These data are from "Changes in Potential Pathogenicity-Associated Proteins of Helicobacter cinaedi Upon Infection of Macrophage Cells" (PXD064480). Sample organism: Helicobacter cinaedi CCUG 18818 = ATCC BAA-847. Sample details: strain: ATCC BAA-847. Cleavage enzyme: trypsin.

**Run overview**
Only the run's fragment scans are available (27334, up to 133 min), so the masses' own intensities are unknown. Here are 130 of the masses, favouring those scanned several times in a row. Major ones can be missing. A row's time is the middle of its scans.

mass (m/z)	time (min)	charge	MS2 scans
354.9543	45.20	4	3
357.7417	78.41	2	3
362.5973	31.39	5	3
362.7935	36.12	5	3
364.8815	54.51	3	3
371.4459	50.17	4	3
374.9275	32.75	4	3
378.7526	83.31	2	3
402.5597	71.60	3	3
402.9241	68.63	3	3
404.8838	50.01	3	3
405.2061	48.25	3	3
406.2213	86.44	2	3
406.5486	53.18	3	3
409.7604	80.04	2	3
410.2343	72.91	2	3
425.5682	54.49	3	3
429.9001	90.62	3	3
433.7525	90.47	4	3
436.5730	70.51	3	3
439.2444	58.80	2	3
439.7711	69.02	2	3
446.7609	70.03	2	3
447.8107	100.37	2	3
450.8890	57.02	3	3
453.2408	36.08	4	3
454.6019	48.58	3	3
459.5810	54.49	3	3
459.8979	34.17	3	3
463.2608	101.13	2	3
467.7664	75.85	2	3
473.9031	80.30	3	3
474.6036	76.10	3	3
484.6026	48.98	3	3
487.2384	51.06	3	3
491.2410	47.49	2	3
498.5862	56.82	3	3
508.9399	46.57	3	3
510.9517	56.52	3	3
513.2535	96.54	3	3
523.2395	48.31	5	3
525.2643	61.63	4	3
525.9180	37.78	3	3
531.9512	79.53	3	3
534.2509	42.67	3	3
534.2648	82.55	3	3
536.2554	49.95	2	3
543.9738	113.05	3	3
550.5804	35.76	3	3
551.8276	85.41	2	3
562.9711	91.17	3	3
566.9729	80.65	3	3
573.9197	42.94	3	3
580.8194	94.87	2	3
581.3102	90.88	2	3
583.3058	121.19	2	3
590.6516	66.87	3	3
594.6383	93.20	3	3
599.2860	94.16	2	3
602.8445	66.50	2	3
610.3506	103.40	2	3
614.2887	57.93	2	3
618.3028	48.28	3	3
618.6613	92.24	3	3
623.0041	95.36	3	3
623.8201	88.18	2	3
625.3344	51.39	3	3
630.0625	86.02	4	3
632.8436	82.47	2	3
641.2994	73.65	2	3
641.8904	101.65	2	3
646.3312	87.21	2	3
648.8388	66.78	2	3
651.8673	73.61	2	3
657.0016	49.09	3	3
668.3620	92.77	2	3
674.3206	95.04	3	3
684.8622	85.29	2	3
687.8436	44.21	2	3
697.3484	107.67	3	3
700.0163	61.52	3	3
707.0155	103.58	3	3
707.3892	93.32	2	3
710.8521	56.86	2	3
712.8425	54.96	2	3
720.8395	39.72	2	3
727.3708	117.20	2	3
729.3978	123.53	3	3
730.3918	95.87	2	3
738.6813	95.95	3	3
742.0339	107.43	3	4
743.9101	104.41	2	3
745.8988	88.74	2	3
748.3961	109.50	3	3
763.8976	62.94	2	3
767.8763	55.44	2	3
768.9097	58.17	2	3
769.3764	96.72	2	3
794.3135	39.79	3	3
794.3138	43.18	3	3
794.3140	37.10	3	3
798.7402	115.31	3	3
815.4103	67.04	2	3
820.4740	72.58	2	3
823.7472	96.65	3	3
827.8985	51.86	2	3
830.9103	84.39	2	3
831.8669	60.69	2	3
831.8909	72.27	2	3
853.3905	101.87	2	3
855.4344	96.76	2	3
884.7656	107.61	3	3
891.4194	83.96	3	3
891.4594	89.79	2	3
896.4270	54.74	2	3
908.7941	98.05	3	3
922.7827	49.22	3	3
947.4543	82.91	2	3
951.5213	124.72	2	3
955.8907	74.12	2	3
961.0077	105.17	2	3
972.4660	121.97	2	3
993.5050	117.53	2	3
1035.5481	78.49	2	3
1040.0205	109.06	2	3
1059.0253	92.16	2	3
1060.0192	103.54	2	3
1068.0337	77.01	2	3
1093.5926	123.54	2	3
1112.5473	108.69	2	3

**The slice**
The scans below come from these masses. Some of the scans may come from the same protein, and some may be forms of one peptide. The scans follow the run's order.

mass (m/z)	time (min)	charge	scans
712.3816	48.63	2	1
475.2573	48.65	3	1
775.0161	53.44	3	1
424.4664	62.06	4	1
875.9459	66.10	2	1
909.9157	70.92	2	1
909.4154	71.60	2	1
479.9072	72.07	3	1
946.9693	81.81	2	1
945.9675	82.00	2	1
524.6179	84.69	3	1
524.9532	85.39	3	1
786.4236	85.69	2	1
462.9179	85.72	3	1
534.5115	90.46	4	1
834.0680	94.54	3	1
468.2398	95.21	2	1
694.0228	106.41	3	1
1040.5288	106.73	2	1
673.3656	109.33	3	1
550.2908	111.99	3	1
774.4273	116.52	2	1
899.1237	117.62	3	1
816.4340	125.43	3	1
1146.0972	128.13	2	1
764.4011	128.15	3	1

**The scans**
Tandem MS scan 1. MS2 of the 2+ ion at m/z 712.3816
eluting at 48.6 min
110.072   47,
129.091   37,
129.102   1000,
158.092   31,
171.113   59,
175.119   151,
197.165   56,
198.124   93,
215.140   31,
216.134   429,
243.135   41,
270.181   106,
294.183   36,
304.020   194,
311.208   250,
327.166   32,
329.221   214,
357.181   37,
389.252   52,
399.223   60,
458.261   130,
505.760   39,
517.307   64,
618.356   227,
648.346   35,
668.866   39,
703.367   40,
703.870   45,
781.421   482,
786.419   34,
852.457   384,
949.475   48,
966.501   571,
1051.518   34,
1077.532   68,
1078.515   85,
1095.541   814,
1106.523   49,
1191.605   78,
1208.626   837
What it could be:
* SKLENAYTQTLR (99%)
Marked peaks: {"y1-NH3": 158.092, "y1": 175.119, "b2-H2O": 198.124, "int(TL)": 215.140, "b2": 216.134, "int(LE)": 243.135, "b3-H2O": 311.208, "b3": 329.221, "y3": 389.252, "b4": 458.261, "y4": 517.307, "y5": 618.356, "y11++": 668.866, "p-NH3++": 703.870, "y6": 781.421, "y7": 852.457, "y8-NH3": 949.475, "y8": 966.501, "y9-H2O": 1077.532, "y9-NH3": 1078.515, "y9": 1095.541, "y10-NH3": 1191.605, "y10": 1208.626}

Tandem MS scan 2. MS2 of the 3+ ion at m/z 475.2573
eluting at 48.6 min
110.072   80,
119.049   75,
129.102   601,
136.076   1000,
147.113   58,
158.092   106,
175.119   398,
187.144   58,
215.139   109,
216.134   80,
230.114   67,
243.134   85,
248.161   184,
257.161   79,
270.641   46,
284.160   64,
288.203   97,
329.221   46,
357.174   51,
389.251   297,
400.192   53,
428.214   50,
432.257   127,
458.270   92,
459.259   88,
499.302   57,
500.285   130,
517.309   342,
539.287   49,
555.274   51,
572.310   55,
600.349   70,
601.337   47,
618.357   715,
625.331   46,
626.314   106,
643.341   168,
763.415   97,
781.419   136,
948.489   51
Same neutral mass as scan 1, at another charge and at about the same time. Shared peaks include that scan's b2, b3, y1, y3, y4, y5 and y6.
What it could be:
* SKLENAYTQTLR (98%)
Marked peaks: {"imm(Y)": 136.076, "y1-NH3": 158.092, "y1": 175.119, "int(TL-CO)": 187.144, "int(TL)": 215.139, "b2": 216.134, "int(TQ)": 230.114, "int(LE)": 243.134, "y2": 288.203, "b3": 329.221, "int(LEN)": 357.174, "y3": 389.251, "int(LENA)": 428.214, "y4-H2O": 499.302, "y4-NH3": 500.285, "y4": 517.309, "b5-NH3": 555.274, "y5-H2O": 600.349, "y5": 618.357, "b6-NH3": 626.314, "b6": 643.341, "y6-H2O": 763.415, "y6": 781.419, "y8-H2O": 948.489}

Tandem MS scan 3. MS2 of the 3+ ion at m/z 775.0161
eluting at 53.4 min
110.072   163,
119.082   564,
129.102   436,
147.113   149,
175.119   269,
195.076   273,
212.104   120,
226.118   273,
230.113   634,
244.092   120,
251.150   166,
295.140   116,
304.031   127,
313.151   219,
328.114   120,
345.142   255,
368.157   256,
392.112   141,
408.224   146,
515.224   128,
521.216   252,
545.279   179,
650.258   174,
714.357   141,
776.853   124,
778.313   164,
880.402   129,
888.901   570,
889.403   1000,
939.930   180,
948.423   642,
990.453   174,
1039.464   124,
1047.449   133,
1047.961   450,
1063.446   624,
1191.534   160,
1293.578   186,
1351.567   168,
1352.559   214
What it could be:
* TQDTTPQSLC[Carbamidomethyl]KN[Deamidated]GIQEAC[Carbamidomethyl]DR (99%)
Marked peaks: {"y1": 175.119, "b2-H2O": 212.104, "int(PQ)": 226.118, "b2": 230.113, "int(QD)": 244.092, "int(PQS-H2O)": 295.140, "int(PQS)": 313.151, "b3-NH3": 328.114, "b3": 345.142, "y4": 521.216, "y5": 650.258, "int(PQSLC[Carbamidomethyl]K)": 714.357, "y6": 778.313, "y15-NH3++": 880.402, "y15++": 888.901, "y15++ 13C": 889.403, "y8": 948.423, "y18++": 1047.449, "y9": 1063.446, "y10": 1191.534, "y11": 1351.567, "y11 13C": 1352.559}

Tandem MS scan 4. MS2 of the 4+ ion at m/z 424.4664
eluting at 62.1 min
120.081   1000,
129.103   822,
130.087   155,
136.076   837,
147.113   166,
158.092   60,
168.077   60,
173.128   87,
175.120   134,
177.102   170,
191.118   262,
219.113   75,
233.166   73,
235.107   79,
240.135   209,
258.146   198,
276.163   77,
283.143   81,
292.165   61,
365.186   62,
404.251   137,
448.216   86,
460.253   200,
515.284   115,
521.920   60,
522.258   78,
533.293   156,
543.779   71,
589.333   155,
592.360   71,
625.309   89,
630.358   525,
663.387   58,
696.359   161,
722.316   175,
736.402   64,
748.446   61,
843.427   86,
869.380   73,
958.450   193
What it could be:
* IQGFYKDFYEKEK (99%)
Marked peaks: {"imm(F)": 120.081, "y1-H2O": 129.103, "y1-NH3": 130.087, "imm(Y)": 136.076, "y1": 147.113, "y2-H2O": 258.146, "int(YK)": 292.165, "y3": 404.251, "y4-H2O": 515.284, "y4": 533.293, "y8++": 543.779, "y9++": 625.309, "y5": 696.359, "y6": 843.427, "y7": 958.450}

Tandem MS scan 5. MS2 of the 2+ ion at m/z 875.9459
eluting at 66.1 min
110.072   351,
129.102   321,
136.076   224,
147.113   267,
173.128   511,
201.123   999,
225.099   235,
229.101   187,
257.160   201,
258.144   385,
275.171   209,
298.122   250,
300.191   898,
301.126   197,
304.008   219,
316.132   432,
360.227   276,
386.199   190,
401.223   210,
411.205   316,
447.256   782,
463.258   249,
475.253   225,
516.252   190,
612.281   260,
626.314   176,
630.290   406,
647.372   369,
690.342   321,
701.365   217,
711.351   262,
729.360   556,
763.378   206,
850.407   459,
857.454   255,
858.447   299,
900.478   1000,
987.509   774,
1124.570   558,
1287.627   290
What it could be:
* SLVYYHSPLSQAEQK isolated at M+1 (99%)
Marked peaks: {"imm(H)": 110.072, "y1-H2O": 129.102, "imm(Y)": 136.076, "y1": 147.113, "a2": 173.128, "b2": 201.123, "int(HS)": 225.099, "y2-H2O": 257.160, "y2-NH3": 258.144, "y2": 275.171, "b3": 300.191, "y3-H2O": 386.199, "b4": 463.258, "y4": 475.253, "b5": 626.314, "y6": 690.342, "b13-H2O++": 729.360, "b6": 763.378, "b7": 850.407, "y8": 900.478, "y9": 987.509, "y10": 1124.570, "y11": 1287.627}

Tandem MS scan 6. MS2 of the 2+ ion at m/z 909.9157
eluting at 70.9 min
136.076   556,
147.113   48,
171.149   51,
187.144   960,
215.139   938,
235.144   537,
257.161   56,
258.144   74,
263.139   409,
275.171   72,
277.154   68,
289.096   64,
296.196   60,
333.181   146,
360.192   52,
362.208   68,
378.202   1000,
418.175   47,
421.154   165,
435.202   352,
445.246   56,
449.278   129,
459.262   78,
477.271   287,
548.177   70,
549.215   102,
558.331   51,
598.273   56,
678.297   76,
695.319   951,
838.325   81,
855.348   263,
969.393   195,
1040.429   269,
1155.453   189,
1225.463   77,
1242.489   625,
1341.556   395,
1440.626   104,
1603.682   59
What it could be:
* TIYVVSDANC[Carbamidomethyl]PYC[Carbamidomethyl]QK isolated at M+1 (99%)
Marked peaks: {"imm(Y)": 136.076, "y1": 147.113, "a2": 187.144, "b2": 215.139, "int(YV-CO)": 235.144, "y2-H2O": 257.161, "y2-NH3": 258.144, "int(YV)": 263.139, "y2": 275.171, "int(IY)": 277.154, "int(C[Carbamidomethyl]Q)": 289.096, "b3-H2O": 360.192, "int(YVV)": 362.208, "b3": 378.202, "y3-NH3": 418.175, "int(C[Carbamidomethyl]PY)": 421.154, "y3": 435.202, "a4": 449.278, "b4-H2O": 459.262, "b4": 477.271, "int(PYC[Carbamidomethyl]Q)": 549.215, "b5-H2O": 558.331, "y5-NH3": 678.297, "y5": 695.319, "y6-NH3": 838.325, "y6": 855.348, "y7": 969.393, "y8": 1040.429, "y9": 1155.453, "y10-NH3": 1225.463, "y10": 1242.489, "y11": 1341.556, "y12": 1440.626, "y13": 1603.682}

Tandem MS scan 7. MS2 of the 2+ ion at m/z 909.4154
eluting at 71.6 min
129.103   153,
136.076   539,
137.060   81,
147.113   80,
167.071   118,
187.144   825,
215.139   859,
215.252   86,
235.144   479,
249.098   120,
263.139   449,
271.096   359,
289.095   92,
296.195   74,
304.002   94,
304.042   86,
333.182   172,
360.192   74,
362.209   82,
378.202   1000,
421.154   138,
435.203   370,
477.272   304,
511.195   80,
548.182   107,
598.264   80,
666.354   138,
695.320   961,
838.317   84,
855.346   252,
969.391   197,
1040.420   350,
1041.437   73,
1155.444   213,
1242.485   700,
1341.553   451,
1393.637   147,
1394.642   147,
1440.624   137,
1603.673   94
What it could be:
* TIYVVSDANC[Carbamidomethyl]PYC[Carbamidomethyl]QK (99%)
Marked peaks: {"y1-H2O": 129.103, "imm(Y)": 136.076, "y1": 147.113, "a2": 187.144, "b2": 215.139, "int(YV-CO)": 235.144, "int(YV)": 263.139, "int(C[Carbamidomethyl]Q)": 289.095, "b3-H2O": 360.192, "int(YVV)": 362.209, "b3": 378.202, "int(C[Carbamidomethyl]PY)": 421.154, "y3": 435.203, "b4": 477.272, "y4": 598.264, "y5": 695.320, "y6-NH3": 838.317, "y6": 855.346, "y7": 969.391, "y8": 1040.420, "y9": 1155.444, "y10": 1242.485, "y11": 1341.553, "y12": 1440.624, "y13": 1603.673}

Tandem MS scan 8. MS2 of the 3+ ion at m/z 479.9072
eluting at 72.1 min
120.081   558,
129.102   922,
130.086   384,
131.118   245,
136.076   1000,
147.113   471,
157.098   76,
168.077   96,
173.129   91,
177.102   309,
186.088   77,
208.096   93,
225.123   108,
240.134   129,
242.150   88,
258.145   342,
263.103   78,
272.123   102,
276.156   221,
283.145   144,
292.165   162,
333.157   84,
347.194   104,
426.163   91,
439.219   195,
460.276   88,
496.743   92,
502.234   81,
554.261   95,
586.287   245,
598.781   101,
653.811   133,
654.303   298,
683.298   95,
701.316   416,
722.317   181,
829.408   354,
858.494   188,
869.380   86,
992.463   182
Against scan 4, the neutral mass is about 257.14 Da lighter. Recurring here: scan 4's y1. Shifted by that mass, divided by the ion's charge: scan 4's y4 to 276.156 (y2 here), y5 to 439.219 (y3 here), y6 to 586.287 (y4 here), y7 to 701.316 (y5 here), y9++ to 496.743 (y7++ here).
What it could be:
* IQGFYKDFYEK (99%)
Marked peaks: {"imm(F)": 120.081, "y1-H2O": 129.102, "y1-NH3": 130.086, "imm(Y)": 136.076, "y1": 147.113, "int(QG)": 186.088, "b2-NH3": 225.123, "b2": 242.150, "y2-H2O": 258.145, "int(DF)": 263.103, "y2": 276.156, "int(YK)": 292.165, "int(QGF)": 333.157, "int(DFY)": 426.163, "y3": 439.219, "y7++": 496.743, "int(FYKD)": 554.261, "y4": 586.287, "y9++": 598.781, "y10-H2O++": 653.811, "y10-NH3++": 654.303, "y5-H2O": 683.298, "y5": 701.316, "y6": 829.408, "y7": 992.463}
Likely co-fragmented peptide: VGDLLLAEK (2+), giving b2 157.098, b3 272.123, y3 347.194, y4 460.276, y8 858.494

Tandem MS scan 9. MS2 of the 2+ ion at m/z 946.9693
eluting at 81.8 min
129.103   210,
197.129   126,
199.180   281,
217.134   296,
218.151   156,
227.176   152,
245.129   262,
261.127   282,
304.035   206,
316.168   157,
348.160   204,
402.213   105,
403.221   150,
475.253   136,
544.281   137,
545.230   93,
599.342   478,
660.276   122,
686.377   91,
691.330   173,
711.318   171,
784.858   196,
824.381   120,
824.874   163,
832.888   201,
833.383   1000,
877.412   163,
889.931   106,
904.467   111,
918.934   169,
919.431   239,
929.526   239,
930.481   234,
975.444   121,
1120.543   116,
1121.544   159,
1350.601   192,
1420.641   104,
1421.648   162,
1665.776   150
What it could be:
* ILPFANDDKWSEEQAK isolated at M+2 (85%)
* anything else (15%)
Marked peaks: {"y1-H2O": 129.103, "a2": 199.180, "y2": 218.151, "b2": 227.176, "int(PFA)": 316.168, "int(KWS)": 402.213, "y4": 475.253, "y6": 691.330, "y14-NH3++": 824.381, "y14++": 832.888, "y14++ 13C": 833.383, "y7": 877.412, "y9": 1120.543, "y9 13C": 1121.544, "y12": 1420.641, "y12 13C": 1421.648}

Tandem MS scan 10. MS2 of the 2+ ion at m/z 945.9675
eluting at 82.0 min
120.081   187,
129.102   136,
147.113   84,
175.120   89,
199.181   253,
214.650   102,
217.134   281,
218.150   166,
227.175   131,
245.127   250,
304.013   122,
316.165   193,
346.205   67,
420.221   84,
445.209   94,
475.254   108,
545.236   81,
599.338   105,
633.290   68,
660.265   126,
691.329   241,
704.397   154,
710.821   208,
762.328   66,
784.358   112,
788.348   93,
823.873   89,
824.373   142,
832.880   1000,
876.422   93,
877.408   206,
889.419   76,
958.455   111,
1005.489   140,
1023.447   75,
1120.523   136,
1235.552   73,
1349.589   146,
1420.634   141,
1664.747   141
What it could be:
* ILPFANDDKWSEEQAK (99%)
Marked peaks: {"imm(F)": 120.081, "y1-H2O": 129.102, "y1": 147.113, "a2": 199.181, "int(PF-CO)": 217.134, "y2": 218.150, "b2": 227.175, "int(PF)": 245.127, "int(PFA)": 316.165, "y3": 346.205, "y4": 475.254, "int(DDKW)": 545.236, "int(PFANDD)": 660.265, "y6": 691.329, "y12++": 710.821, "y13++": 784.358, "y14-H2O++": 823.873, "y14-NH3++": 824.373, "y14++": 832.880, "y7": 877.408, "y15++": 889.419, "y8": 1005.489, "y9": 1120.523, "y10": 1235.552, "y11": 1349.589, "y12": 1420.634, "y14": 1664.747}

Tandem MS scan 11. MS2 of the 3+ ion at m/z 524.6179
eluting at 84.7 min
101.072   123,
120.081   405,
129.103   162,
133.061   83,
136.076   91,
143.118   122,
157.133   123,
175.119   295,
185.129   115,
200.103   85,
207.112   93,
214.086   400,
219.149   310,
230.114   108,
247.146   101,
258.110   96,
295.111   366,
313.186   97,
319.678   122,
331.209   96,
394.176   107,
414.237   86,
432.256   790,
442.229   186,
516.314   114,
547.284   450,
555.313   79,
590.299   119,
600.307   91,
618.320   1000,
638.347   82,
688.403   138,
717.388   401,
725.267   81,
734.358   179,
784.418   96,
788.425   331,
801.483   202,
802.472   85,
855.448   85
What it could be:
* LAQELTQAVADTGVR (99%)
Marked peaks: {"imm(Q)": 101.072, "a2": 157.133, "y1": 175.119, "b2": 185.129, "int(AQ)": 200.103, "int(TQ)": 230.114, "int(QE)": 258.110, "b3": 313.186, "y3": 331.209, "a4": 414.237, "y4": 432.256, "b4": 442.229, "y5": 547.284, "b5": 555.313, "y6-H2O": 600.307, "y6": 618.320, "b6-H2O": 638.347, "y7": 717.388, "b7": 784.418, "y8": 788.425, "b8": 855.448}

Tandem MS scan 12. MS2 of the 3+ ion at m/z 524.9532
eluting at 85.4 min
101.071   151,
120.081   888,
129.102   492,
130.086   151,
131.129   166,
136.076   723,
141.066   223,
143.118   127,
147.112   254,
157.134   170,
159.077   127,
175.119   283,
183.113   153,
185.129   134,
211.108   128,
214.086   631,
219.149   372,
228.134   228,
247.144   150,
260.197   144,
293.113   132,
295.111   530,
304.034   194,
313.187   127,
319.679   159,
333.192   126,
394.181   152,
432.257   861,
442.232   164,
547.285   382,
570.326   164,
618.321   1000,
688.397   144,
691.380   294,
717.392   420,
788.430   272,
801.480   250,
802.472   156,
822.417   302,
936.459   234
What it could be:
* LAQELTQAVADTGVR isolated at M+1 (99%)
Marked peaks: {"imm(Q)": 101.071, "a2": 157.134, "y1": 175.119, "b2": 185.129, "b3": 313.187, "y4": 432.257, "b4": 442.232, "y5": 547.285, "y6": 618.321, "y7": 717.392, "y8": 788.430}

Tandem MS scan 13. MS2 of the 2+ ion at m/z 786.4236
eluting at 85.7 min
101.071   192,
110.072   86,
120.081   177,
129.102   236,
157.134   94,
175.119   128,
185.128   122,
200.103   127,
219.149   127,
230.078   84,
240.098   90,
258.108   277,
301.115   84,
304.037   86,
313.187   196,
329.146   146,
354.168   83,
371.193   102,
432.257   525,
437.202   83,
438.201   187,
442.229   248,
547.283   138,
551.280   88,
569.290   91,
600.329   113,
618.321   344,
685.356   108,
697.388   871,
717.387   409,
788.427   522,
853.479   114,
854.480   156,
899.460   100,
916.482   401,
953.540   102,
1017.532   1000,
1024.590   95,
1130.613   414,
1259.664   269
The same neutral mass as scan 11, in a different charge state. Shared peaks include that scan's b3, b4, y1, y4, y5, y6, y7 and y8.
What it could be:
* LAQELTQAVADTGVR (99%)
Marked peaks: {"imm(Q)": 101.071, "a2": 157.134, "y1": 175.119, "b2": 185.128, "int(AQ)": 200.103, "int(QE-H2O)": 240.098, "int(QE)": 258.108, "b3": 313.187, "int(AQE)": 329.146, "int(QEL)": 371.193, "y4": 432.257, "b4": 442.229, "y5": 547.283, "y6": 618.321, "y13-H2O++": 685.356, "y7": 717.387, "y8": 788.427, "y9-NH3": 899.460, "y9": 916.482, "y10": 1017.532, "y11": 1130.613, "y12": 1259.664}

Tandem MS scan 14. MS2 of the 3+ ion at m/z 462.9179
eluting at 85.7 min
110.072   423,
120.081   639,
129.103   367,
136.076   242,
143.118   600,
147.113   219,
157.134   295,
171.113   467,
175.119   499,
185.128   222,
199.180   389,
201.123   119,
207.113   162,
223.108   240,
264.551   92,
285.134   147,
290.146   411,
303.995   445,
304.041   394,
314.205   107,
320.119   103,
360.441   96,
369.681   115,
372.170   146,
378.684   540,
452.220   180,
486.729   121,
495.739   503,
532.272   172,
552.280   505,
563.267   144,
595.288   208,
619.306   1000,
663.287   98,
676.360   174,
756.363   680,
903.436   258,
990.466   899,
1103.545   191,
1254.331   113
What it could be:
* VAIISFHSLEDR (99%)
Marked peaks: {"imm(H)": 110.072, "imm(F)": 120.081, "a2": 143.118, "int(AI-CO)": 157.134, "b2": 171.113, "y1": 175.119, "int(AI)": 185.128, "int(IS)": 201.123, "int(FH)": 285.134, "y2": 290.146, "y6-H2O++": 369.681, "int(SFH)": 372.170, "y6++": 378.684, "y7++": 452.220, "y8-H2O++": 486.729, "y8++": 495.739, "y4": 532.272, "y9++": 552.280, "y5": 619.306, "y6": 756.363, "y7": 903.436, "y8": 990.466, "y9": 1103.545}

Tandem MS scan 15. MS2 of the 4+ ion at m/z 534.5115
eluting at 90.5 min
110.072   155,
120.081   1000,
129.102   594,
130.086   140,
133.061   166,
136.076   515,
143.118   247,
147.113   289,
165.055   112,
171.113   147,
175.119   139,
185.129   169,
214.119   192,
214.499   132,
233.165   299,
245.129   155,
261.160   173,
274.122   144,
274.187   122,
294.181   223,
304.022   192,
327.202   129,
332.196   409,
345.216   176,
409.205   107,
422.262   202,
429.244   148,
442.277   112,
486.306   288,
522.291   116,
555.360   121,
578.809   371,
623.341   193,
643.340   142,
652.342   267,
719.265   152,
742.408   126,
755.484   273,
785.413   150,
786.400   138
What it could be:
* LC[Carbamidomethyl]DNTDIFGLDHFKNPTK (90%)
Marked peaks: {"imm(H)": 110.072, "imm(F)": 120.081, "y1-H2O": 129.102, "y1-NH3": 130.086, "y1": 147.113, "b2": 274.122, "y5++": 294.181, "y3-H2O": 327.202, "y3": 345.216, "y10++": 578.809, "y11-H2O++": 643.340, "y11++": 652.342, "b6": 719.265}

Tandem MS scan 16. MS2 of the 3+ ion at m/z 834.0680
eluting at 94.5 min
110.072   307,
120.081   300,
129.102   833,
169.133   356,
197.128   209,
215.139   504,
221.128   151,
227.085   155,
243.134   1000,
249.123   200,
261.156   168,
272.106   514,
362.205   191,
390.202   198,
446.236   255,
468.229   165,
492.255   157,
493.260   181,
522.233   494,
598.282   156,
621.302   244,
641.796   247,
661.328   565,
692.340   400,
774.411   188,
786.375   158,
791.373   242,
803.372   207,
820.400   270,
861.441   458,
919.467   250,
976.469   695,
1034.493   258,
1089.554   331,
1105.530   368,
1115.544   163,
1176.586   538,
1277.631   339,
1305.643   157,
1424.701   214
What it could be: unidentified

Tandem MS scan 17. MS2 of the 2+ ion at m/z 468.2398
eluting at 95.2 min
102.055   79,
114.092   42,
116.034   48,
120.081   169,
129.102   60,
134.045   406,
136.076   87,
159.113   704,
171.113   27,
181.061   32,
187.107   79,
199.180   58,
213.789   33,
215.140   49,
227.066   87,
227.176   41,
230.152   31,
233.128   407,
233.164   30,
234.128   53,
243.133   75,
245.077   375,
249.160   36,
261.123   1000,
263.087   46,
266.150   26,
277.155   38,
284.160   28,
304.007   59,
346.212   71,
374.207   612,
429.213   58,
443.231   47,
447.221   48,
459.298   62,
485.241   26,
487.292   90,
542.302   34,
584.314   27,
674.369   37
What it could be:
* SVPYIIED (80%)
* anything else (20%)
Marked peaks: {"imm(E)": 102.055, "y1-H2O": 116.034, "y1": 134.045, "imm(Y)": 136.076, "a2": 159.113, "b2": 187.107, "y2-H2O": 245.077, "y2": 263.087, "b3-H2O": 266.150, "b3": 284.160, "int(PYI)": 374.207, "b4-H2O": 429.213, "b4": 447.221, "int(PYII)": 487.292, "b5-H2O": 542.302}

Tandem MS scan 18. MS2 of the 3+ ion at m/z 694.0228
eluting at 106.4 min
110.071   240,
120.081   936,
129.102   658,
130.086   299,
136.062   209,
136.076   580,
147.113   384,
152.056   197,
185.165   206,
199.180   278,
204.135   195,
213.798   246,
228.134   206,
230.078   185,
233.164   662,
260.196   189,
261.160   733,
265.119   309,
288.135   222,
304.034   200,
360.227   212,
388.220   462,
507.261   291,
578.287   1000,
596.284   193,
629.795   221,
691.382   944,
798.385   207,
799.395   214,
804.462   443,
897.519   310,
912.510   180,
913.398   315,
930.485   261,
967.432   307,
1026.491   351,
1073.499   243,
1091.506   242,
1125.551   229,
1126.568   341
What it could be:
* EYFRPPSVDNALLASC[Carbamidomethyl]LK (90%)
Marked peaks: {"imm(F)": 120.081, "y1-H2O": 129.102, "y1-NH3": 130.086, "imm(Y)": 136.076, "y1": 147.113, "int(DN)": 230.078, "y2": 260.196, "a2": 265.119, "y4": 507.261, "y5": 578.287, "b4": 596.284, "b11-H2O++": 629.795, "y6": 691.382, "y7": 804.462, "b9-H2O": 1073.499, "b9": 1091.506}

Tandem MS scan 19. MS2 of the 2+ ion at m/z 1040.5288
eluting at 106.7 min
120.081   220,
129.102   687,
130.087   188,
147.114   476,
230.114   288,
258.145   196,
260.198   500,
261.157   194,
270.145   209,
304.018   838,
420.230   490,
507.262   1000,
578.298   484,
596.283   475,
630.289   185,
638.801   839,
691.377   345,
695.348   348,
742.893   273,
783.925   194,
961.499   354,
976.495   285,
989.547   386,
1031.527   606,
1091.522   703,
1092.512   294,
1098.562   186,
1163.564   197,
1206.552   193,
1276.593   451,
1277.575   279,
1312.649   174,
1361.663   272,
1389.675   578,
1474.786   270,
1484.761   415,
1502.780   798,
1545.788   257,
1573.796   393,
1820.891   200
Same neutral mass as scan 18, at another charge and at about the same time. The peaks in common include scan 18's b4, b9, y1, y2, y4, y5 and y6.
What it could be:
* EYFRPPSVDNALLASC[Carbamidomethyl]LK (99%)
Marked peaks: {"imm(F)": 120.081, "y1-H2O": 129.102, "y1-NH3": 130.087, "y1": 147.114, "y2": 260.198, "y3": 420.230, "y4": 507.262, "y5": 578.298, "b4": 596.283, "b11-NH3++": 630.289, "b11++": 638.801, "y6": 691.377, "b12++": 695.348, "y14++": 742.893, "b8": 976.495, "y9": 989.547, "p-H2O++": 1031.527, "b9": 1091.522, "b11": 1276.593, "b12": 1389.675, "y14": 1484.761, "b13": 1502.780, "b14": 1573.796, "b16": 1820.891}

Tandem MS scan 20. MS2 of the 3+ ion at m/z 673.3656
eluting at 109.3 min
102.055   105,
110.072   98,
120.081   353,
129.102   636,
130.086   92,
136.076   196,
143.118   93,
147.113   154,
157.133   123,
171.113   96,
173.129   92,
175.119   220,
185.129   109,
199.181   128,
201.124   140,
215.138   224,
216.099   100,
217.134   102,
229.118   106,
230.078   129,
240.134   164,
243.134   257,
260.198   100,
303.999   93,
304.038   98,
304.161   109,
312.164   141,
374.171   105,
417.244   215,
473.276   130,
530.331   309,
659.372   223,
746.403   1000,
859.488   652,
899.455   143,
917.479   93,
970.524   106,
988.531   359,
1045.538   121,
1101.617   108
What it could be:
* EKKPFESALELSELIER (99%)
Marked peaks: {"a1": 102.055, "imm(F)": 120.081, "int(AL-CO)": 157.133, "int(LS-CO)": 173.129, "y1": 175.119, "int(AL)": 185.129, "int(LS)": 201.124, "int(LE-CO)": 215.138, "b2-H2O": 240.134, "int(LE)": 243.134, "y2": 304.161, "int(PFE)": 374.171, "y3": 417.244, "y4": 530.331, "y5": 659.372, "y6": 746.403, "y7": 859.488, "b8-H2O": 899.455, "b8": 917.479, "y8-H2O": 970.524, "y8": 988.531, "y9": 1101.617}

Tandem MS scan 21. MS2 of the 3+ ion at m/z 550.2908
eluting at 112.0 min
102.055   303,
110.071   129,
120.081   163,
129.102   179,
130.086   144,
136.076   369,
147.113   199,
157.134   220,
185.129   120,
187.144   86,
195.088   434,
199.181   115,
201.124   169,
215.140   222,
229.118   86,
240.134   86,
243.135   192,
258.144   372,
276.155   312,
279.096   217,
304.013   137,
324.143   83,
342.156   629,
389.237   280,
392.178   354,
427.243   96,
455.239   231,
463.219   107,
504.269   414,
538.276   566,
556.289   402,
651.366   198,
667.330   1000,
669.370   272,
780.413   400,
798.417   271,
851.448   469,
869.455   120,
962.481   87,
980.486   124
What it could be:
* GHFITLEALYDIEK (99%)
Marked peaks: {"imm(E)": 102.055, "imm(H)": 110.071, "imm(F)": 120.081, "y1-H2O": 129.102, "y1-NH3": 130.086, "imm(Y)": 136.076, "y1": 147.113, "int(AL-CO)": 157.134, "int(AL)": 185.129, "int(IT-CO)": 187.144, "b2": 195.088, "int(DI-CO)": 201.124, "int(IT)": 215.140, "int(DI)": 229.118, "int(LE)": 243.135, "y2-H2O": 258.144, "y2": 276.155, "int(YD)": 279.096, "b3-H2O": 324.143, "b3": 342.156, "y3": 389.237, "int(LYD)": 392.178, "a4": 427.243, "b4": 455.239, "int(ALYD)": 463.219, "y4": 504.269, "b5-H2O": 538.276, "b5": 556.289, "b6-H2O": 651.366, "y5": 667.330, "b6": 669.370, "y6": 780.413, "b7": 798.417, "y7": 851.448, "b8": 869.455, "y8-H2O": 962.481, "y8": 980.486}

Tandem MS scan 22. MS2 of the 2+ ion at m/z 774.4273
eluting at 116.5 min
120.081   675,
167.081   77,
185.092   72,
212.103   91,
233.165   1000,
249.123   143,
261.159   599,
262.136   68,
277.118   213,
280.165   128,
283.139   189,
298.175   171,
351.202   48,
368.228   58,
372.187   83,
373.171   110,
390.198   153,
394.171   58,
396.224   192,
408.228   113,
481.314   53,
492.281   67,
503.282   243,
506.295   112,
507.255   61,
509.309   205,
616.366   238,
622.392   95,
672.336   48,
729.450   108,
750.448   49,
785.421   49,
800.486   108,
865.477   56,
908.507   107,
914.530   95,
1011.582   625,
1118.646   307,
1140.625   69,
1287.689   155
What it could be:
* FIFEPNALLIQDK (99%)
Marked peaks: {"imm(F)": 120.081, "int(PN)": 212.103, "a2": 233.165, "int(FE-CO)": 249.123, "b2": 261.159, "y2": 262.136, "int(FE)": 277.118, "int(PNA)": 283.139, "y3-H2O": 372.187, "y3-NH3": 373.171, "y3": 390.198, "int(PNAL)": 396.224, "b3": 408.228, "y4": 503.282, "y9++": 506.295, "int(PNALL)": 509.309, "y5": 616.366, "int(PNALLI)": 622.392, "y6": 729.450, "y7": 800.486, "y8": 914.530, "y9": 1011.582, "y10": 1140.625, "y11": 1287.689}

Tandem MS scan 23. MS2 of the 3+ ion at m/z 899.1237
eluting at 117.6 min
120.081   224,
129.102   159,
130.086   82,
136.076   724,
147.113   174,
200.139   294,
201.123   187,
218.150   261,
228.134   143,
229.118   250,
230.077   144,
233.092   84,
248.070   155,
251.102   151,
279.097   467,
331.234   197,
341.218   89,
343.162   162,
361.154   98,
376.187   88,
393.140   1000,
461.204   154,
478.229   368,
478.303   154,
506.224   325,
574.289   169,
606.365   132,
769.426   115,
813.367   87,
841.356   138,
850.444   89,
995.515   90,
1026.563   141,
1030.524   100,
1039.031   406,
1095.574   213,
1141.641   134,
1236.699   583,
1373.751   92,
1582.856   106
What it could be:
* YDNLISC[Carbamidomethyl]IQTNHPLGSLYGAFLAK (99%)
Marked peaks: {"imm(F)": 120.081, "y1-H2O": 129.102, "y1-NH3": 130.086, "imm(Y)": 136.076, "y1": 147.113, "y2-H2O": 200.139, "y2-NH3": 201.123, "y2": 218.150, "int(NL)": 228.134, "int(DN)": 230.077, "int(SC[Carbamidomethyl])": 248.070, "a2": 251.102, "b2": 279.097, "y3": 331.234, "int(NLI)": 341.218, "int(DNL)": 343.162, "int(ISC[Carbamidomethyl])": 361.154, "b3": 393.140, "a4": 478.229, "y4": 478.303, "b4": 506.224, "y6": 606.365, "y7": 769.426, "y16-NH3++": 850.444, "y18++": 995.515, "y10": 1026.563, "y19-NH3++": 1030.524, "y19++": 1039.031, "y20++": 1095.574, "y12": 1236.699, "y13": 1373.751}

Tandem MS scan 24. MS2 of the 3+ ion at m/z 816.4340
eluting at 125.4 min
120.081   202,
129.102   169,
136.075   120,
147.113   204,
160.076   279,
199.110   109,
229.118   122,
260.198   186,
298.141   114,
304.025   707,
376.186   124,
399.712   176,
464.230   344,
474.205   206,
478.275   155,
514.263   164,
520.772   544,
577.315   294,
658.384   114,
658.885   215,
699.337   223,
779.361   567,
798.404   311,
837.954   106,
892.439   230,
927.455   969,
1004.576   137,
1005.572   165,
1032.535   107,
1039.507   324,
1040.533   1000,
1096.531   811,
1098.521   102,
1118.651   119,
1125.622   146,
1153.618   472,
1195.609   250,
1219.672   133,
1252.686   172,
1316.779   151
What it could be:
* RLEDANVELLVVGFLGEDSMLK (99%)
Marked peaks: {"imm(F)": 120.081, "y1-H2O": 129.102, "y1": 147.113, "int(VE)": 229.118, "y2": 260.198, "b7++": 399.712, "b8++": 464.230, "y4": 478.275, "b4": 514.263, "b9++": 520.772, "b10++": 577.315, "b6": 699.337, "y7": 779.361, "b7": 798.404, "y8": 892.439, "b8": 927.455, "y9": 1039.507, "b9": 1040.533, "y10": 1096.531, "a10": 1125.622, "b10": 1153.618, "y11": 1195.609, "b11": 1252.686}

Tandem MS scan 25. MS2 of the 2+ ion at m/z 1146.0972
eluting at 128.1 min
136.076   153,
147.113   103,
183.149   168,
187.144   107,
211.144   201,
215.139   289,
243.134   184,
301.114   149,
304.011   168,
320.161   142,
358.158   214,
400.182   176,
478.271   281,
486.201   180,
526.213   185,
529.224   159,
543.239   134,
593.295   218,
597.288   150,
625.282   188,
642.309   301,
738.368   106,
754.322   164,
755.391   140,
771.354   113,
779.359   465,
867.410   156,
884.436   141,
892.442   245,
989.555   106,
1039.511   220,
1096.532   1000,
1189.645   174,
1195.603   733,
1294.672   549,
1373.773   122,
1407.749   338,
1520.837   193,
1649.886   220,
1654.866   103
Relative to scan 24, this peptide measures about 156.10 Da lighter. The peaks in common include scan 24's y1, y4, y7, y8, y9, y10 and y11. Shifted by that mass: scan 24's b4 to 358.158 (b3 here), b6 to 543.239 (b5 here), b7 to 642.309 (b6 here), b8 to 771.354 (b7 here), b9 to 884.436 (b8 here).
What it could be:
* LEDANVELLVVGFLGEDSMLK (99%)
Marked peaks: {"y1": 147.113, "a2": 215.139, "b2": 243.134, "int(DAN)": 301.114, "b3": 358.158, "int(DANV)": 400.182, "y4": 478.271, "b5-NH3": 526.213, "b5": 543.239, "y5": 593.295, "b6-NH3": 625.282, "b6": 642.309, "b7-NH3": 754.322, "b7": 771.354, "y7": 779.359, "b8-NH3": 867.410, "b8": 884.436, "y8": 892.442, "y9": 1039.511, "y10": 1096.532, "y11": 1195.603, "y12": 1294.672, "y13": 1407.749, "y14": 1520.837, "y15": 1649.886}

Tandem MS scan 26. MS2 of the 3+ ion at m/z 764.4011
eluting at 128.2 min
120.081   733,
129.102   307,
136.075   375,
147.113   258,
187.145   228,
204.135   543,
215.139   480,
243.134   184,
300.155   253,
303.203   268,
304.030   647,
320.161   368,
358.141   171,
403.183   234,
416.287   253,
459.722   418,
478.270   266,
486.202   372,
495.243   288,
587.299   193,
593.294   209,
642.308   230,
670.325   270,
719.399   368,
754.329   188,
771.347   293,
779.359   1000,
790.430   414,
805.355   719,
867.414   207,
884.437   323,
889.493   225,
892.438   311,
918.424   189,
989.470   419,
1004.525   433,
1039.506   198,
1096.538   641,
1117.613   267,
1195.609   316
Same neutral mass as scan 25, in a different charge state and at about the same time. Shared peaks include scan 25's y1, y4, y5, y7, y8, y9, y10 and y11.
What it could be:
* LEDANVELLVVGFLGEDSMLK (99%)
Marked peaks: {"imm(F)": 120.081, "y1-H2O": 129.102, "y1": 147.113, "a2": 215.139, "b2": 243.134, "int(LGE)": 300.155, "y4": 478.270, "y5": 593.294, "b6": 642.308, "b7-NH3": 754.329, "b7": 771.347, "y7": 779.359, "b8-NH3": 867.414, "b8": 884.437, "y8": 892.438, "y9": 1039.506, "y10": 1096.538, "y11": 1195.609}

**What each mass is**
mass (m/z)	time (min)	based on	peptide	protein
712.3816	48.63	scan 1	SKLENAYTQTLR	Uncharacterized protein (A0AAI8ML73)
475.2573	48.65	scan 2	SKLENAYTQTLR	Uncharacterized protein (A0AAI8ML73)
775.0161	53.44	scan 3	TQDTTPQSLC[Carbamidomethyl]KN[Deamidated]GIQEAC[Carbamidomethyl]DR	Uncharacterized protein (A0AAI8ML73)
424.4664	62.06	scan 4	IQGFYKDFYEKEK	Thioredoxin-like fold domain-containing protein (A0AAI8MMU5)
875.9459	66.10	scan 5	SLVYYHSPLSQAEQK isolated at M+1	Uncharacterized protein (A0AAI8ML73)
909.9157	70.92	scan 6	TIYVVSDANC[Carbamidomethyl]PYC[Carbamidomethyl]QK isolated at M+1	Thioredoxin-like fold domain-containing protein (A0AAI8MMU5)
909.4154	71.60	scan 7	TIYVVSDANC[Carbamidomethyl]PYC[Carbamidomethyl]QK	Thioredoxin-like fold domain-containing protein (A0AAI8MMU5)
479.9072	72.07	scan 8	IQGFYKDFYEK	Thioredoxin-like fold domain-containing protein (A0AAI8MMU5)
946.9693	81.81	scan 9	ILPFANDDKWSEEQAK isolated at M+2	Uncharacterized protein (A0AAI8ML73)
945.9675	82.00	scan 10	ILPFANDDKWSEEQAK	Uncharacterized protein (A0AAI8ML73)
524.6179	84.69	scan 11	LAQELTQAVADTGVR	Thioredoxin-like fold domain-containing protein (A0AAI8MMU5)
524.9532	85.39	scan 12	LAQELTQAVADTGVR isolated at M+1	Thioredoxin-like fold domain-containing protein (A0AAI8MMU5)
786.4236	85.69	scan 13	LAQELTQAVADTGVR	Thioredoxin-like fold domain-containing protein (A0AAI8MMU5)
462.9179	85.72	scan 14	VAIISFHSLEDR	mraW
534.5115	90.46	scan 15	LC[Carbamidomethyl]DNTDIFGLDHFKNPTK	Uncharacterized protein (A0AAI8ML73)
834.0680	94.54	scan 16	unknown	-
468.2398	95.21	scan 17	SVPYIIED (uncertain)	Thioredoxin-like fold domain-containing protein (A0AAI8MMU5), if the peptide is right
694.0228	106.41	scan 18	EYFRPPSVDNALLASC[Carbamidomethyl]LK	Uncharacterized protein (A0AAI8ML73)
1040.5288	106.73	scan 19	EYFRPPSVDNALLASC[Carbamidomethyl]LK	Uncharacterized protein (A0AAI8ML73)
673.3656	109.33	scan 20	EKKPFESALELSELIER	mraW
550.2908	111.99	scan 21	GHFITLEALYDIEK	Uncharacterized protein (A0AAI8ML73)
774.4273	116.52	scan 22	FIFEPNALLIQDK	Thioredoxin-like fold domain-containing protein (A0AAI8MMU5)
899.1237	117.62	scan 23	YDNLISC[Carbamidomethyl]IQTNHPLGSLYGAFLAK	Uncharacterized protein (A0AAI8ML73)
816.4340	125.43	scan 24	RLEDANVELLVVGFLGEDSMLK	Thioredoxin-like fold domain-containing protein (A0AAI8MMU5)
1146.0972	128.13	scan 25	LEDANVELLVVGFLGEDSMLK	Thioredoxin-like fold domain-containing protein (A0AAI8MMU5)
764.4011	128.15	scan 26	LEDANVELLVVGFLGEDSMLK	Thioredoxin-like fold domain-containing protein (A0AAI8MMU5)

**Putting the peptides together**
- Scans 1, 2, 3, 5, 9, 10, 15, 18, 19, 21 and 23: 8 peptides of Uncharacterized protein (HCBAA847_0498, A0AAI8ML73). These scans cover residues 43-62, 102-119, 138-152, 176-217, 245-256, 310-325 and 339-352 of its 443 residues.
- Scans 4, 6, 7, 8, 11, 12, 13, 22, 24, 25 and 26: 7 peptides of Thioredoxin-like fold domain-containing protein (HCBAA847_1187, A0AAI8MMU5). These scans cover residues 70-82, 88-100, 130-144, 152-173 and 209-223 of its 231 residues. Scan 17 may belong here too.
- Scans 14 and 20: 2 peptides of Ribosomal RNA small subunit methyltransferase H (mraW, A0AAI8QH50). These scans cover residues 168-184 and 234-245 of its 311 residues.